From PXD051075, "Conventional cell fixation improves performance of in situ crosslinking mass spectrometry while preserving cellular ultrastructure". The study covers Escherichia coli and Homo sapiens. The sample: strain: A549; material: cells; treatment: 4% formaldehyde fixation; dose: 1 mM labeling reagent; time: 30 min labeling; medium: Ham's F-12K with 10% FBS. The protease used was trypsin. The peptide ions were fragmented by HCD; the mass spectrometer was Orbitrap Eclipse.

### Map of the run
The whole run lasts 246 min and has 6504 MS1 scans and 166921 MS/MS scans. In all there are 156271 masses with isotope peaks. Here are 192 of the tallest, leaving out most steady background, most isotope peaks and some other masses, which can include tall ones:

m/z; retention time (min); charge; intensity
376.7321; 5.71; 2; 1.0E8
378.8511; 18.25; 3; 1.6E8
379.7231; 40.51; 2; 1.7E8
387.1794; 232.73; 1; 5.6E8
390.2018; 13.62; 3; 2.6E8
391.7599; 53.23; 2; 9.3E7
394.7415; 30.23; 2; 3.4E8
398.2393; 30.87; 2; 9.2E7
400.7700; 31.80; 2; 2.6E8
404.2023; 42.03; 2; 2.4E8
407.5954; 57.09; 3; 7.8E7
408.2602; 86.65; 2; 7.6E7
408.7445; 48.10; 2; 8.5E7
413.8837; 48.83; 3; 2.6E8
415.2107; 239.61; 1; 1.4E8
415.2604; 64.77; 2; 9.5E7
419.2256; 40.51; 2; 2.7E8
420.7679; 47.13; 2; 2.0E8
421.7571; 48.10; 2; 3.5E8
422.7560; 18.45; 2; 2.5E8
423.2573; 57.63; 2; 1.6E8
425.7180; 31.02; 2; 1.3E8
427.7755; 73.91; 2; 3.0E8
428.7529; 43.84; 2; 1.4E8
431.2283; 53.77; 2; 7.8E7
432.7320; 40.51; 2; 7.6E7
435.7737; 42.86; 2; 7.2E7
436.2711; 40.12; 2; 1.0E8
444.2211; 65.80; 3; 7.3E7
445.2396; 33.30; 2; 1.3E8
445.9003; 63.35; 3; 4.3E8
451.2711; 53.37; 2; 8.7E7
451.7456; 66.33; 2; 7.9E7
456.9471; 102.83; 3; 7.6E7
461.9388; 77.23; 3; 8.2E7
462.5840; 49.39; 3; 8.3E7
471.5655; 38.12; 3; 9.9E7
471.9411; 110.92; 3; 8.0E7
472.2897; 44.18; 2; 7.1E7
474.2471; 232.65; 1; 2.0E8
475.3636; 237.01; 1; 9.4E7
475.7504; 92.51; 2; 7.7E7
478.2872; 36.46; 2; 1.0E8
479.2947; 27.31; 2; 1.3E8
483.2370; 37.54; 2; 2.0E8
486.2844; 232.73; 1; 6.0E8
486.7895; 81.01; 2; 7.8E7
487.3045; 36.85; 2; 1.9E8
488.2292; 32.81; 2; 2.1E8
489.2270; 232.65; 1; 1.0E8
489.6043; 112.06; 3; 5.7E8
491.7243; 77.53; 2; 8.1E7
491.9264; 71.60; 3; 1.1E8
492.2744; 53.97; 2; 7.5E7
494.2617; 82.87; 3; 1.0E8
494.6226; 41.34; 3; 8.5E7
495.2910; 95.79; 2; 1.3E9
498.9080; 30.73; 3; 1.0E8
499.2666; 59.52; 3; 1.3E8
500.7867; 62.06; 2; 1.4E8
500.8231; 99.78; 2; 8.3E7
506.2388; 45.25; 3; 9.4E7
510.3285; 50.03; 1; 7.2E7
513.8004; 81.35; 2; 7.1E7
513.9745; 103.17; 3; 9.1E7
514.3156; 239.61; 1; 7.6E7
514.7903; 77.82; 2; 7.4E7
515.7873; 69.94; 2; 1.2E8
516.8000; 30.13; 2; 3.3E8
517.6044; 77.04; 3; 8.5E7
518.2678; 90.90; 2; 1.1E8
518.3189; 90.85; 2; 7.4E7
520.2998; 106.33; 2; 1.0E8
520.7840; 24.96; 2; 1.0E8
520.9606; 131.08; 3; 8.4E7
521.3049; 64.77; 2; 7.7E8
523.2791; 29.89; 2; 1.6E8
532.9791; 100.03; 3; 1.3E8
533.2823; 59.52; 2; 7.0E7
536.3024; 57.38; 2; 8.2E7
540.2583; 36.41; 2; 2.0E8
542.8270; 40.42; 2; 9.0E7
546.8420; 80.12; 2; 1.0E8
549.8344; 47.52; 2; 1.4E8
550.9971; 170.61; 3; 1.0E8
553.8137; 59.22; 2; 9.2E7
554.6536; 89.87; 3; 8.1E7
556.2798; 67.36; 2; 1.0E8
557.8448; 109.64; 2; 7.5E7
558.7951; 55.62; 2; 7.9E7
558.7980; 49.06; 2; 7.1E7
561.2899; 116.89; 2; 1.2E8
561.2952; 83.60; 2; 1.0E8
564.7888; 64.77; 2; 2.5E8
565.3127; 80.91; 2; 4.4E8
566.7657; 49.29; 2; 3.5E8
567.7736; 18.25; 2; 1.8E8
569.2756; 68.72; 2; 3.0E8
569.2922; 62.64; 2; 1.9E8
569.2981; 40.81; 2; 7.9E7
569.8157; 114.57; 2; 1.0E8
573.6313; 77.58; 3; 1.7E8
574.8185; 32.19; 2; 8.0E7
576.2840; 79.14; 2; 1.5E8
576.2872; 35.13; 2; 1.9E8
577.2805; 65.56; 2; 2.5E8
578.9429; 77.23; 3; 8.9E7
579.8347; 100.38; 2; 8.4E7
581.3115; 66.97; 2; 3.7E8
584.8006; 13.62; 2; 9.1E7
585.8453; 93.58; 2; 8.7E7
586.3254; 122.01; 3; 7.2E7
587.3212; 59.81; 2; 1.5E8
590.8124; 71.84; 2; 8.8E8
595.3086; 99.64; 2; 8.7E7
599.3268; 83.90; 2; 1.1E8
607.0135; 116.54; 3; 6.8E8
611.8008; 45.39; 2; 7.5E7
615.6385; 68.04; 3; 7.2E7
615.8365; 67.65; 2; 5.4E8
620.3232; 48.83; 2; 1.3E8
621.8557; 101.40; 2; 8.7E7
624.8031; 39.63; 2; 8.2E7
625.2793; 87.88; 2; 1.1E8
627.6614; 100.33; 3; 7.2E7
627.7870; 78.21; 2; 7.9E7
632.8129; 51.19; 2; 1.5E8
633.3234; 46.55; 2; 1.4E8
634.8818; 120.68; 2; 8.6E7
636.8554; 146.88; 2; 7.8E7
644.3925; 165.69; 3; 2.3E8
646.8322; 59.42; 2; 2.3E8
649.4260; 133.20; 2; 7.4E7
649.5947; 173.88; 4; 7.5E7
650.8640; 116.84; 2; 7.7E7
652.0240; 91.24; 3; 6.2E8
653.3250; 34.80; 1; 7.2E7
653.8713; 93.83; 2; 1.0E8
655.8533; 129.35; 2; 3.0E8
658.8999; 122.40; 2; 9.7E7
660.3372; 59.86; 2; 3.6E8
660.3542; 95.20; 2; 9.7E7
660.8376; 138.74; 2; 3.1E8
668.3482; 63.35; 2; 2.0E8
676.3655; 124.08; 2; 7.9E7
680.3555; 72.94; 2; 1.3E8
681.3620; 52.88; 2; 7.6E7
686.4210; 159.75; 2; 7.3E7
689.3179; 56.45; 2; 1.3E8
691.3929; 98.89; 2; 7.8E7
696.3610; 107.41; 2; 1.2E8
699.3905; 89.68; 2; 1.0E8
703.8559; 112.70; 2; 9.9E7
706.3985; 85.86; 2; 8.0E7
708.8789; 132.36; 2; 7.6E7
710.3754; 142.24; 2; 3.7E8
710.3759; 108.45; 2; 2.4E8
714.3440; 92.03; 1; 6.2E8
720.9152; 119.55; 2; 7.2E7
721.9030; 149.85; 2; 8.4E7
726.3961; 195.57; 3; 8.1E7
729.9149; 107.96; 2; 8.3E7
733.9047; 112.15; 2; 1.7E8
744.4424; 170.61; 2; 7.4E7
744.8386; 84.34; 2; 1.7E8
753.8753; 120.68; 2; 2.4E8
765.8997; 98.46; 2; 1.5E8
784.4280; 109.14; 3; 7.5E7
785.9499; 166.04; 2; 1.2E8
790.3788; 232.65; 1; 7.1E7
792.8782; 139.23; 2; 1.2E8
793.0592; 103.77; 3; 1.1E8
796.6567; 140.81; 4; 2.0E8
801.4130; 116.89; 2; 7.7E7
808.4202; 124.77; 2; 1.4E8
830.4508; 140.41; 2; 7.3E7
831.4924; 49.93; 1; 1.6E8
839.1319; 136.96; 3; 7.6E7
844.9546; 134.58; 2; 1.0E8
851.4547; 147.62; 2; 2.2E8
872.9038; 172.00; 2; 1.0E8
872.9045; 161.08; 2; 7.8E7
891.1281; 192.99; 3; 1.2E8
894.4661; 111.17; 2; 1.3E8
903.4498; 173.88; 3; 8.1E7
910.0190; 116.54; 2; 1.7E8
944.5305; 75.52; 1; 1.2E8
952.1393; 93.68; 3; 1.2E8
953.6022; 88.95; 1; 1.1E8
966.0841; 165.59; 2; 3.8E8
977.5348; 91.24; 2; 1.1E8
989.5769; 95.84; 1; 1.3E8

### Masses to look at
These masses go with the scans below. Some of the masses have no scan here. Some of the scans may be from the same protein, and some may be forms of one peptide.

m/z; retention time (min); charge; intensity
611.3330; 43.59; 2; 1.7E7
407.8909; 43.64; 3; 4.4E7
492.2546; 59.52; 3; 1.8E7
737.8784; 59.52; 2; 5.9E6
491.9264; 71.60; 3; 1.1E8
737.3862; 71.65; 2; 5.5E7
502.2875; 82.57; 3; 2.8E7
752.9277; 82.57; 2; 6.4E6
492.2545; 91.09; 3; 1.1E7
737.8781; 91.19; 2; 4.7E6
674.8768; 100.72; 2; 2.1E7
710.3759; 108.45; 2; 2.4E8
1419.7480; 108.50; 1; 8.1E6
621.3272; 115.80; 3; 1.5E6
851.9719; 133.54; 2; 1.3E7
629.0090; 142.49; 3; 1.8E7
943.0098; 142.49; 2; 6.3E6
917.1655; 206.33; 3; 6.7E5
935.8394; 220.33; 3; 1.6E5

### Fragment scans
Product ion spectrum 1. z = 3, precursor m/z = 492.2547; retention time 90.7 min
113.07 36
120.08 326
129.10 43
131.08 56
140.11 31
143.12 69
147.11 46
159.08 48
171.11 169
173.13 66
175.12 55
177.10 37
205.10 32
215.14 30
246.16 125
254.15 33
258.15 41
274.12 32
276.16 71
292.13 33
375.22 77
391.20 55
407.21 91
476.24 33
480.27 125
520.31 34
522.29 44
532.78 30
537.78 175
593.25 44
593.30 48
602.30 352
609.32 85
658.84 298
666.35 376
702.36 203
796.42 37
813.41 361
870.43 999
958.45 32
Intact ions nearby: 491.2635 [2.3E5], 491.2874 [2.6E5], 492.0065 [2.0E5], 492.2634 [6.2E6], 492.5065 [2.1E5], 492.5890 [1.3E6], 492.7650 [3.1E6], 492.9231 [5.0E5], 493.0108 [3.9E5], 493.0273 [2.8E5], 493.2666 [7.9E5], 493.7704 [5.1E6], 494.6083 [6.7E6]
Peak annotations:
175.12  y1
246.16  y2
480.27  y8^2
537.78  y9^2
602.30  y10^2
658.84  y11^2
702.36  y12^2
159.08  b2
593.30  y10-H2O^2
254.15  b3-H2O
131.08  a2
Top hit: ASLEN[Deamidated]SLREVEAR
Assignment confidence: secure

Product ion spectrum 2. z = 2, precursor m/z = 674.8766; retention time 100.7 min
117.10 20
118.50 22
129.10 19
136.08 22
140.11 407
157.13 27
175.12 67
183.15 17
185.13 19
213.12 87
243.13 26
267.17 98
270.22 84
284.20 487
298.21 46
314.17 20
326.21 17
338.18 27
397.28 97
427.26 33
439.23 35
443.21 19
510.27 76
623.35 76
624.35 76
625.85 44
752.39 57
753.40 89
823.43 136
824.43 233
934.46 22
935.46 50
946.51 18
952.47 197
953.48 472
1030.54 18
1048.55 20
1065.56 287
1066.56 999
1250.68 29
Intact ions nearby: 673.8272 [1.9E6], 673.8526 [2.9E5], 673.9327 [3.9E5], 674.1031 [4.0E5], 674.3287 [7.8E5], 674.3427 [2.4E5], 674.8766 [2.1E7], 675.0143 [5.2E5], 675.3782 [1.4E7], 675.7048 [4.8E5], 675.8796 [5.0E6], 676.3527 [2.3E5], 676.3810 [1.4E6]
Peak annotations:
175.12  y1
338.18  y2
439.23  y3
510.27  y4
623.35  y5
752.39  y6
823.43  y7
952.47  y8
1065.56  y9
284.20  b2
397.28  b3
934.46  y8-H2O
267.17  b2-NH3
314.17  int(LEA)
427.26  int(K[Propionyl]LE)
443.21  int(LEAE)
136.08  imm Y
Top hit: VK[Propionyl]LEAEIATYR
Assignment confidence: probable

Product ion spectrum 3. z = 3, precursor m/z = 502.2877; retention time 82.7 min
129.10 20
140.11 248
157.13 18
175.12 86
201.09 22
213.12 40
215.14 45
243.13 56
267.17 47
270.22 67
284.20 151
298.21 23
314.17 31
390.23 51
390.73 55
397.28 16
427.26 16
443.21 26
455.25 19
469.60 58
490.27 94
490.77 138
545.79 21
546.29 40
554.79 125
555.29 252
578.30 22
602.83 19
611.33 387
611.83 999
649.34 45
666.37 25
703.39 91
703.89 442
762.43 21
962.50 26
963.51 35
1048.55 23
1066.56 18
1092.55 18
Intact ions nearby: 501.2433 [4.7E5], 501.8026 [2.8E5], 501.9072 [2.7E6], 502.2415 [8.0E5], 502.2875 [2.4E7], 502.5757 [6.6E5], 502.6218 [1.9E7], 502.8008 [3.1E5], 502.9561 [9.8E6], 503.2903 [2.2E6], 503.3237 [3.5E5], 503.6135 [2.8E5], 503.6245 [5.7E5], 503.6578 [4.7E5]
Compared with scan 2, this peptide measures about 156.10 Da heavier. Recurring here: scan 2's b2, b3 and y1. Moved by the same mass: scan 2's y4 to 666.37 (y5 here).
Peak annotations:
175.12  y1
666.37  y5
390.23  y6^2
490.27  y8^2
554.79  y9^2
611.33  y10^2
703.39  y11^2
284.20  b2
397.28  b3
578.30  y4-NH3
649.34  y5-NH3
762.43  y6-NH3
962.50  y8-NH3
545.79  y9-H2O^2
267.17  b2-NH3
314.17  int(LEA)
427.26  int(K[Propionyl]LE)
443.21  int(LEAE)
Top hit: VK[Propionyl]LEAEIATYRR
Assignment confidence: probable

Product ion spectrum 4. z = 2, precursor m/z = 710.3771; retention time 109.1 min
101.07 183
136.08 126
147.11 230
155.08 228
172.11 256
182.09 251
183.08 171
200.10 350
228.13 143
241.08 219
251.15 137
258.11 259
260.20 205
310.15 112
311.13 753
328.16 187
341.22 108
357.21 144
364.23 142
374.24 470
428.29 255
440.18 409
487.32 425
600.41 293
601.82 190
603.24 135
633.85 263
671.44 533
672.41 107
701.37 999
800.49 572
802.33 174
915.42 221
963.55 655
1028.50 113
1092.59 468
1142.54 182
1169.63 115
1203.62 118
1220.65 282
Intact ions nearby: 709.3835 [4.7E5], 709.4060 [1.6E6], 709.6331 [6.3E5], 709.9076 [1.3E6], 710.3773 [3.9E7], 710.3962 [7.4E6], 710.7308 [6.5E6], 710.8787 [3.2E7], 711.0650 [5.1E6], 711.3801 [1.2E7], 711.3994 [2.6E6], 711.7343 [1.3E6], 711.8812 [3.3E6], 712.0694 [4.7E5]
Peak annotations:
147.11  y1
260.20  y2
374.24  y3
487.32  y4
600.41  y5
671.44  y6
800.49  y7
963.55  y8
1092.59  y9
1220.65  y10
200.10  b2
328.16  b3
357.21  y3-NH3
1203.62  y10-NH3
601.82  y10-H2O^2
182.09  b2-H2O
183.08  b2-NH3
310.15  b3-H2O
311.13  b3-NH3
440.18  b4-NH3
603.24  b5-NH3
802.33  b7-H2O
915.42  b8-H2O
1028.50  b9-H2O
1142.54  b10-H2O
101.07  a1
172.11  a2
701.37  p-H2O^2
228.13  int(LN)
258.11  int(QE)
341.22  int(LLN)
136.08  imm Y
Top hit: QAQEYEALLNIK
Assignment confidence: secure

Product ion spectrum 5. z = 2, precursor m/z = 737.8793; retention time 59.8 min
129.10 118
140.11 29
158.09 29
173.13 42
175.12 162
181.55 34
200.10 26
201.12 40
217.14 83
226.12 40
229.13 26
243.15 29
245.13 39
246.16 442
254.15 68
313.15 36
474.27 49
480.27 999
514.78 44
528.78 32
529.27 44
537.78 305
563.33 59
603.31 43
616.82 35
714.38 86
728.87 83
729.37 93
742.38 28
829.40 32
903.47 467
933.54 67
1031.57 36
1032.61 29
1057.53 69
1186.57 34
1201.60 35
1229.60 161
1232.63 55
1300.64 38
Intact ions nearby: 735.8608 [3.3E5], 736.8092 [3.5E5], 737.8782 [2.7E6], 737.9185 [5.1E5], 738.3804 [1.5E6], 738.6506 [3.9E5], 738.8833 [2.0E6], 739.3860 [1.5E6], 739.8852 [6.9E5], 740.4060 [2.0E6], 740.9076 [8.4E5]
The same neutral mass as scan 1, in a different charge state, but 31 min earlier. The peaks in common include scan 1's y1, y2, y8^2 and y9^2.
Peak annotations:
175.12  y1
246.16  y2
474.27  y4
603.31  y5
480.27  y8^2
537.78  y9^2
1229.60  b11
1300.64  b12
158.09  y1-NH3
229.13  y2-NH3
742.38  y6-NH3
1057.53  y9-NH3
528.78  y9-H2O^2
529.27  y9-NH3^2
1186.57  y10-NH3
254.15  b3-H2O
1201.60  a11
728.87  p-H2O^2
729.37  p-NH3^2
173.13  int(SL-CO)
201.12  int(SL)
Top hit: ASLEN[Deamidated]SLREVEAR
Assignment confidence: secure

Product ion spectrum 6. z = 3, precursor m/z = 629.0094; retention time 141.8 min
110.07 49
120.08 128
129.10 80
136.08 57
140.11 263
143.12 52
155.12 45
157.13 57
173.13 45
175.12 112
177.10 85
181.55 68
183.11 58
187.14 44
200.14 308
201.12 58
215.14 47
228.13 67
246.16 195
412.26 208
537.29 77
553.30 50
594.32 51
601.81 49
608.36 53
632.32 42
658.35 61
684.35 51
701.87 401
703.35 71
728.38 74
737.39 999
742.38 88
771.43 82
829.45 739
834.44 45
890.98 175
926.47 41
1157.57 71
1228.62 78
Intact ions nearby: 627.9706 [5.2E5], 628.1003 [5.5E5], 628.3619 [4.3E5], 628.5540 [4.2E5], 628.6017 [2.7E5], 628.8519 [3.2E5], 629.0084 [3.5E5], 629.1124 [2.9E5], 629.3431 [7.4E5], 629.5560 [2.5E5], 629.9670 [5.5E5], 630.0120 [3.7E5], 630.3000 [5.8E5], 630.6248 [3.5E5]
Peak annotations:
175.12  y1
246.16  y2
537.29  y9^2
601.81  y10^2
658.35  y11^2
701.87  y12^2
737.39  y13^2
829.45  y14^2
228.13  b2
412.26  b3
742.38  y6-NH3
728.38  y13-H2O^2
553.30  b5-NH3
200.14  a2
173.13  int(SL-CO)
183.11  int(SL-H2O)
201.12  int(SL)
Top hit: NLK[Propionyl]ASLENSLREVEAR
Assignment confidence: probable

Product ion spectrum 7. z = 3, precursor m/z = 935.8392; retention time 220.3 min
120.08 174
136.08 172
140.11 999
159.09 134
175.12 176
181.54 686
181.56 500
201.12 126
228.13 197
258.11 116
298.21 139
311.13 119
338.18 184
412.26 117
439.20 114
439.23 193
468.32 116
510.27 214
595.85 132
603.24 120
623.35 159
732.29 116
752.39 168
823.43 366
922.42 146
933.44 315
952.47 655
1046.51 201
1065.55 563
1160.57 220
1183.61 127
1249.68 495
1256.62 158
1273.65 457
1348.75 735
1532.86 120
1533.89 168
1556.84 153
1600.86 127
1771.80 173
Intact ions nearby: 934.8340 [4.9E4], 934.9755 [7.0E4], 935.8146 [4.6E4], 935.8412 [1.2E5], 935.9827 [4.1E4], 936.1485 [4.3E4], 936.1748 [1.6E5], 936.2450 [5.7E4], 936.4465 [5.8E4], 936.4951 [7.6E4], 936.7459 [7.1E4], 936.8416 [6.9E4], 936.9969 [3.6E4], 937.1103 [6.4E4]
Against scan 2, the neutral mass is about 1456.76 Da heavier. Recurring here: that scan's y2, y3, y4, y5, y6, y7, y8 and y9.
Peak annotations:
175.12  y1
338.18  y2
439.23  y3
510.27  y4
623.35  y5
752.39  y6
823.43  y7
952.47  y8
1065.55  y9
1249.68  y10
1348.75  y11
1532.86  y12
933.44  b8
1046.51  b9
1160.57  b10
1273.65  b11
1556.84  b13
311.13  b3-NH3
439.20  b4-H2O
603.24  b5-NH3
732.29  b6-NH3
1256.62  b11-NH3
228.13  int(LN)
258.11  int(QE)
298.21  int(IK[Propionyl])
412.26  int(NIK[Propionyl])
468.32  int(K[Propionyl]VK[Propionyl])
136.08  imm Y
Top hit: QAQEYEALLNIK[Propionyl]VK[Propionyl]LEAEIATYR
Assignment confidence: probable

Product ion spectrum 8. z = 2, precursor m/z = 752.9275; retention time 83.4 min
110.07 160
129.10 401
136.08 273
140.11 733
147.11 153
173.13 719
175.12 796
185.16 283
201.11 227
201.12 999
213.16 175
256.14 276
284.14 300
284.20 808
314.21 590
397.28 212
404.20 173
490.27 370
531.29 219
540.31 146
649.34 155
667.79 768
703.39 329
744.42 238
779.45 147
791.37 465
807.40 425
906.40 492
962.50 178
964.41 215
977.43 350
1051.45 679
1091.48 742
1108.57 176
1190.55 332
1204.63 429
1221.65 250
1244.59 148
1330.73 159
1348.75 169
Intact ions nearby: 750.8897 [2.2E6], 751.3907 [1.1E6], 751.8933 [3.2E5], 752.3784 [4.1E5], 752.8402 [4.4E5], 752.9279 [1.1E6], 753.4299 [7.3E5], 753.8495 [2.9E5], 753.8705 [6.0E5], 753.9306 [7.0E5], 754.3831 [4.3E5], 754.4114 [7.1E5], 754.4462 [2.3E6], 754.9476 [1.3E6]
The same neutral mass as scan 3, at another charge. Shared peaks include that scan's b2, b3, y1, y8^2 and y11^2.
Peak annotations:
175.12  y1
779.45  y6
490.27  y8^2
1108.57  y9
1221.65  y10
703.39  y11^2
284.20  b2
397.28  b3
1330.73  b11
649.34  y5-NH3
962.50  y8-NH3
1204.63  y10-NH3
744.42  p-NH3^2
136.08  imm Y
Top hit: VK[Propionyl]LEAEIATYRR
Assignment confidence: probable

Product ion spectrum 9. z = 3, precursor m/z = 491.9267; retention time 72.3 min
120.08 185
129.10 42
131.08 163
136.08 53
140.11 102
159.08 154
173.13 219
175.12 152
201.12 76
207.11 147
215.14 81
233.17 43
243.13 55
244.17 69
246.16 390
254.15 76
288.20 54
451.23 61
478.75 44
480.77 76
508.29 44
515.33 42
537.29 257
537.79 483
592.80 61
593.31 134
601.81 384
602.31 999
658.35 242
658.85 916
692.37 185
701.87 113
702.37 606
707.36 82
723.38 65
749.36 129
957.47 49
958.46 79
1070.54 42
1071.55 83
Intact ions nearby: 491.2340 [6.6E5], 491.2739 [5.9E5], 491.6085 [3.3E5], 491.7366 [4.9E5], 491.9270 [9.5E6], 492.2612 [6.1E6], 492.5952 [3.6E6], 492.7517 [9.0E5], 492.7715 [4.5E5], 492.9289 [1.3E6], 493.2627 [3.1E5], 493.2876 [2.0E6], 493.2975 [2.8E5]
Compared with scan 1, this peptide measures about 0.98 Da lighter. The peaks in common include that scan's b2, y1 and y2. Moved by the same mass, divided by the ion's charge: scan 1's y9^2 to 537.29, y10^2 to 601.81, y11^2 to 658.35, y12^2 to 701.87.
Peak annotations:
175.12  y1
246.16  y2
537.29  y9^2
601.81  y10^2
658.35  y11^2
701.87  y12^2
159.08  b2
592.80  y10-H2O^2
254.15  b3-H2O
131.08  a2
244.17  a3
Top hit: ASLENSLREVEAR
Assignment confidence: secure

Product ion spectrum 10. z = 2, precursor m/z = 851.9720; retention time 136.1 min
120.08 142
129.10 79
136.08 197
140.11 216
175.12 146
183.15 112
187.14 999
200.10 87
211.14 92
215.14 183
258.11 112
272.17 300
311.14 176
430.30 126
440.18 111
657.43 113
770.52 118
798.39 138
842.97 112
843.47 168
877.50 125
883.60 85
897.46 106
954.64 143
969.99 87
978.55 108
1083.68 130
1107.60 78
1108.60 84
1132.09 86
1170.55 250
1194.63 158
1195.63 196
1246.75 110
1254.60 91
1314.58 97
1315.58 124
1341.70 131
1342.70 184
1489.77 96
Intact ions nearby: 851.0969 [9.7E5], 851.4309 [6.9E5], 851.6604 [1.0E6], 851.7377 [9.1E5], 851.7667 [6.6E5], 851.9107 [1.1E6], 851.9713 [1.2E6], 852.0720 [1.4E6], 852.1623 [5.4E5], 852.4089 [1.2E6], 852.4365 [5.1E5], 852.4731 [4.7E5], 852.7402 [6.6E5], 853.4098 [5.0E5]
Compared with scan 4, this peptide measures about 283.19 Da heavier. Shared peaks include that scan's b2. Shifted by that mass: that scan's y1 to 430.30 (y3 here), y3 to 657.43 (y5 here), y4 to 770.52 (y6 here), y5 to 883.60 (y7 here), y6 to 954.64 (y8 here).
Peak annotations:
430.30  y3
657.43  y5
770.52  y6
883.60  y7
954.64  y8
1083.68  y9
1246.75  y10
200.10  b2
129.10  y1-H2O
311.14  b3-NH3
440.18  b4-NH3
842.97  p-H2O^2
136.08  imm Y
843.47  p-H2O^2 iso1
Top hit: QAQEYEALLNIK[Propionyl]VK
Assignment confidence: favoured
Other contenders: QAQEYEALLNIKVK[Propionyl] [outside chance]

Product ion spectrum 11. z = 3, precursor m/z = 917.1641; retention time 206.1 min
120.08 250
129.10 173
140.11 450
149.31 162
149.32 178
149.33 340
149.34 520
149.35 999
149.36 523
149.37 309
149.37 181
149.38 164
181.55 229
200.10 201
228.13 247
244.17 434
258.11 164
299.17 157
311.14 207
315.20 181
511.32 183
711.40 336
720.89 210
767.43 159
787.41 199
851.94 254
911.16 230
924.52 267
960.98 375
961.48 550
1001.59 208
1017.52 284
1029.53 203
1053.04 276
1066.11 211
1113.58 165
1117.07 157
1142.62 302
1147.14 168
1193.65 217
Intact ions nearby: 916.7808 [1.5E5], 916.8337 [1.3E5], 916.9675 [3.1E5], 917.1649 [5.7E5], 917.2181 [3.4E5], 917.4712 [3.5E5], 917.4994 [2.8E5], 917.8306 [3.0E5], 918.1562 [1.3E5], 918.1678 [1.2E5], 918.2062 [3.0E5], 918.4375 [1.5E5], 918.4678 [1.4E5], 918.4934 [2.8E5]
Peak annotations: nothing assigned
Top hit: no confident match

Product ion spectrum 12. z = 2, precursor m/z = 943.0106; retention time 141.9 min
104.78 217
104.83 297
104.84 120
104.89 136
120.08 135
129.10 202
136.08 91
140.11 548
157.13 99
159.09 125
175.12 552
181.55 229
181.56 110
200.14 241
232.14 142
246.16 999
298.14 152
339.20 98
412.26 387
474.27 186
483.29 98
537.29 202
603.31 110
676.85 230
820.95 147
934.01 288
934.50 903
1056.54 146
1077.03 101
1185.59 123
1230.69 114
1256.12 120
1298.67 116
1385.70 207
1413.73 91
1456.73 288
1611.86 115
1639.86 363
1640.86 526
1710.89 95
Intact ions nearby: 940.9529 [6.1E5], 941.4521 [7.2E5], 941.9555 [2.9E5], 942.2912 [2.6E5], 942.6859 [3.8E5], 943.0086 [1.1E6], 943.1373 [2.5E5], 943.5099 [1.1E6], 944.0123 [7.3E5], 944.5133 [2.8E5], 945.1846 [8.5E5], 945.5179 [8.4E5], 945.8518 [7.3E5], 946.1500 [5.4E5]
Peak annotations:
175.12  y1
246.16  y2
474.27  y4
603.31  y5
537.29  y9^2
412.26  b3
483.29  b4
1639.86  b14
1710.89  b15
1056.54  y9-NH3
1185.59  y10-NH3
1298.67  y11-NH3
1385.70  y12-NH3
1456.73  y13-NH3
1640.86  y14-NH3
200.14  a2
1611.86  a14
934.01  p-H2O^2
934.50  p-NH3^2
Top hit: NLK[Propionyl]ASLENSLREVEAR
Assignment confidence: uncertain

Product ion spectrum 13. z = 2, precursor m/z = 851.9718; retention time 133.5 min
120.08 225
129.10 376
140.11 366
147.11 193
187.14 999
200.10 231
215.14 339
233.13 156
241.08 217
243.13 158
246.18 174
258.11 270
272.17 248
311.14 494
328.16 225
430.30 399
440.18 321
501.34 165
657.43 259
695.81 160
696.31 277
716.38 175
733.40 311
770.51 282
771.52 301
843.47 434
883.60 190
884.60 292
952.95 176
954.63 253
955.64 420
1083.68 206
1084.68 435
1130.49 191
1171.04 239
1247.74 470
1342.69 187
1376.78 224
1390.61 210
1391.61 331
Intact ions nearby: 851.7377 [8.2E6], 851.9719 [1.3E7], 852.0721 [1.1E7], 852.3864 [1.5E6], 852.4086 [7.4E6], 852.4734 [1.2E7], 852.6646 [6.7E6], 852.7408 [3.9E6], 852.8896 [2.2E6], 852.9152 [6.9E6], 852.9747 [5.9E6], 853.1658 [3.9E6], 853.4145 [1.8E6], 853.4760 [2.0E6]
Relative to scan 7, the neutral mass is about 1102.57 Da lighter. Shifted by that mass: scan 7's y10 to 147.11 (y1 here), y11 to 246.18 (y2 here), y12 to 430.30 (y3 here).
Peak annotations:
147.11  y1
246.18  y2
430.30  y3
657.43  y5
770.51  y6
883.60  y7
954.63  y8
1083.68  y9
200.10  b2
328.16  b3
129.10  y1-H2O
311.14  b3-NH3
440.18  b4-NH3
Top hit: QAQEYEALLNIK[Propionyl]VK
Assignment confidence: probable

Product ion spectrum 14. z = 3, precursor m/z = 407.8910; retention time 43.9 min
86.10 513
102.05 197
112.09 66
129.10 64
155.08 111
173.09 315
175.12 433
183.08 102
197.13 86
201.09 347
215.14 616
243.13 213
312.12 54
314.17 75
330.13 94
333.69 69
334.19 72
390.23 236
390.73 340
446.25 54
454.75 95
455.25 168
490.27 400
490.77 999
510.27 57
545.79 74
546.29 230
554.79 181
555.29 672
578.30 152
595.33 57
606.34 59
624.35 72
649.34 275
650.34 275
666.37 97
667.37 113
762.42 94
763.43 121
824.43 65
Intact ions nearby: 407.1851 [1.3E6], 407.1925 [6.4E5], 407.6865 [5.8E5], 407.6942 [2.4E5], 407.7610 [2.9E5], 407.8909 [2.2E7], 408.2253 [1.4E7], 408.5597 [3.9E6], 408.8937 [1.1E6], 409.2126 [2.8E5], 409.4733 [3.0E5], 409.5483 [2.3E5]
Compared with scan 3, the neutral mass is about 283.19 Da lighter. Recurring here: that scan's y1, y5, y6^2, y8^2 and y9^2.
Peak annotations:
175.12  y1
595.33  y4
666.37  y5
333.69  y5^2
390.23  y6^2
454.75  y7^2
490.27  y8^2
554.79  y9^2
243.13  b2
314.17  b3
578.30  y4-NH3
649.34  y5-NH3
762.42  y6-NH3
545.79  y9-H2O^2
215.14  a2
155.08  int(AT-H2O)
173.09  int(AT)
183.08  int(EA-H2O)
201.09  int(EA)
312.12  int(EAE-H2O)
330.13  int(EAE)
86.10  imm L/I
102.05  imm E
112.09  imm R-NH3
Top hit: LEAEIATYRR
Assignment confidence: secure

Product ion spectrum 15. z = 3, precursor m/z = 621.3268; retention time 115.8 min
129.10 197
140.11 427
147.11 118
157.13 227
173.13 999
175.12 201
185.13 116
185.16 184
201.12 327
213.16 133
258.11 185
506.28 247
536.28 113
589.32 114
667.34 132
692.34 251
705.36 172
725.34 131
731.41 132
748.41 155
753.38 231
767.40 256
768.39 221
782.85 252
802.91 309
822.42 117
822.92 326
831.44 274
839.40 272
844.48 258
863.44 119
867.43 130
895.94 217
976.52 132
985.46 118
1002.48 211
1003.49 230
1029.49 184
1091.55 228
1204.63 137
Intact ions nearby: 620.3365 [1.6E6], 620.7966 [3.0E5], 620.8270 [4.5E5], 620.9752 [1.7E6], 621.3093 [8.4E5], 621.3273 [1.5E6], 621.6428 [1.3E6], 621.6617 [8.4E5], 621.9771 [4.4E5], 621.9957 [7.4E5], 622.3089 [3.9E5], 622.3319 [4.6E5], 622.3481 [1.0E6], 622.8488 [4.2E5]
Peak annotations:
147.11  y1
748.41  y6
863.44  y7
976.52  y8
1091.55  y9
1204.63  y10
667.34  y11^2
767.40  y13^2
831.44  y14^2
201.12  b2
129.10  y1-H2O
822.42  y14-H2O^2
822.92  y14-NH3^2
173.13  a2
Top hit: TVQSLEIDLDSMRNLK
Assignment confidence: secure

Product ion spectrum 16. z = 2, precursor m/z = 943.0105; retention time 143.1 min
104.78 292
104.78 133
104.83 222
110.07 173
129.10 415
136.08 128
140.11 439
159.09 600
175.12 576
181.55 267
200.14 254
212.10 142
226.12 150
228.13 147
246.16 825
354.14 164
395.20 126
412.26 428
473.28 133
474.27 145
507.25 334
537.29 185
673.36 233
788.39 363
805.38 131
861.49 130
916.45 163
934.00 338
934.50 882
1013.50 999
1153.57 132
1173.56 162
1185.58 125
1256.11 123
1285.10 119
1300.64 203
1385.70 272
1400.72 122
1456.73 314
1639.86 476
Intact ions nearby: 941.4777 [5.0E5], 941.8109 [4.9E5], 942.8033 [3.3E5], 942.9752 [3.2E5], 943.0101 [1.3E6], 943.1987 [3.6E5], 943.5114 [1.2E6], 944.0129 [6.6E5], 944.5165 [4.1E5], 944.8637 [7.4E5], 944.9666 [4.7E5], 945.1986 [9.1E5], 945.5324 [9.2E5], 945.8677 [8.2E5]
Peak annotations:
175.12  y1
246.16  y2
474.27  y4
537.29  y9^2
228.13  b2
412.26  b3
1639.86  b14
1185.58  y10-NH3
1385.70  y12-NH3
1456.73  y13-NH3
200.14  a2
934.00  p-H2O^2
934.50  p-NH3^2
Top hit: NLK[Propionyl]ASLENSLREVEAR
Assignment confidence: uncertain

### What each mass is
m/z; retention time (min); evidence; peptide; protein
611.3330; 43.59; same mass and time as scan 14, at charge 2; LEAEIATYRR; KRT18 (or a close relative)
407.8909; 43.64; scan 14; LEAEIATYRR; KRT18 (or a close relative)
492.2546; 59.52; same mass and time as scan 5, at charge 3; ASLEN[Deamidated]SLREVEAR; KRT18 (or a close relative)
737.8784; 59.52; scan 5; ASLEN[Deamidated]SLREVEAR; KRT18 (or a close relative)
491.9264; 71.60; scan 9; ASLENSLREVEAR; KRT18 (or a close relative)
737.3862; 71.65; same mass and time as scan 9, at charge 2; ASLENSLREVEAR; KRT18 (or a close relative)
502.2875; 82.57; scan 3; VK[Propionyl]LEAEIATYRR; KRT18 (or a close relative)
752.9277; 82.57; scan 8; VK[Propionyl]LEAEIATYRR; KRT18 (or a close relative)
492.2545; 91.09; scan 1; ASLEN[Deamidated]SLREVEAR; KRT18 (or a close relative)
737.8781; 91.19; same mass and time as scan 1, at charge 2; ASLEN[Deamidated]SLREVEAR; KRT18 (or a close relative)
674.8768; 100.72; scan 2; VK[Propionyl]LEAEIATYR; KRT18 (or a close relative)
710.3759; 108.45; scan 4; QAQEYEALLNIK; KRT18 (or a close relative)
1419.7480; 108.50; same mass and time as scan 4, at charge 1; QAQEYEALLNIK; KRT18 (or a close relative)
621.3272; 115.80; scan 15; TVQSLEIDLDSMRNLK; KRT18 (or a close relative)
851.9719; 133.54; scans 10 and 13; QAQEYEALLNIK[Propionyl]VK; KRT18 (or a close relative)
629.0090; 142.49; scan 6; NLK[Propionyl]ASLENSLREVEAR; KRT18 (or a close relative)
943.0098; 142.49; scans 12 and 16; NLK[Propionyl]ASLENSLREVEAR (only a guess); KRT18 (or a close relative), if the peptide is right
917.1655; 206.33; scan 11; no label; -
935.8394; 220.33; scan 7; QAQEYEALLNIK[Propionyl]VK[Propionyl]LEAEIATYR; KRT18 (or a close relative)

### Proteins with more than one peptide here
- Scans 1, 2, 3, 4, 5, 6, 7, 8, 9, 10, 13, 14 and 15: 9 peptides of Keratin, type I cytoskeletal 18 (KRT18, P05783). These scans cover residues 302-330 and 359-382 of its 430 residues. Scans 12 and 16 may belong here too.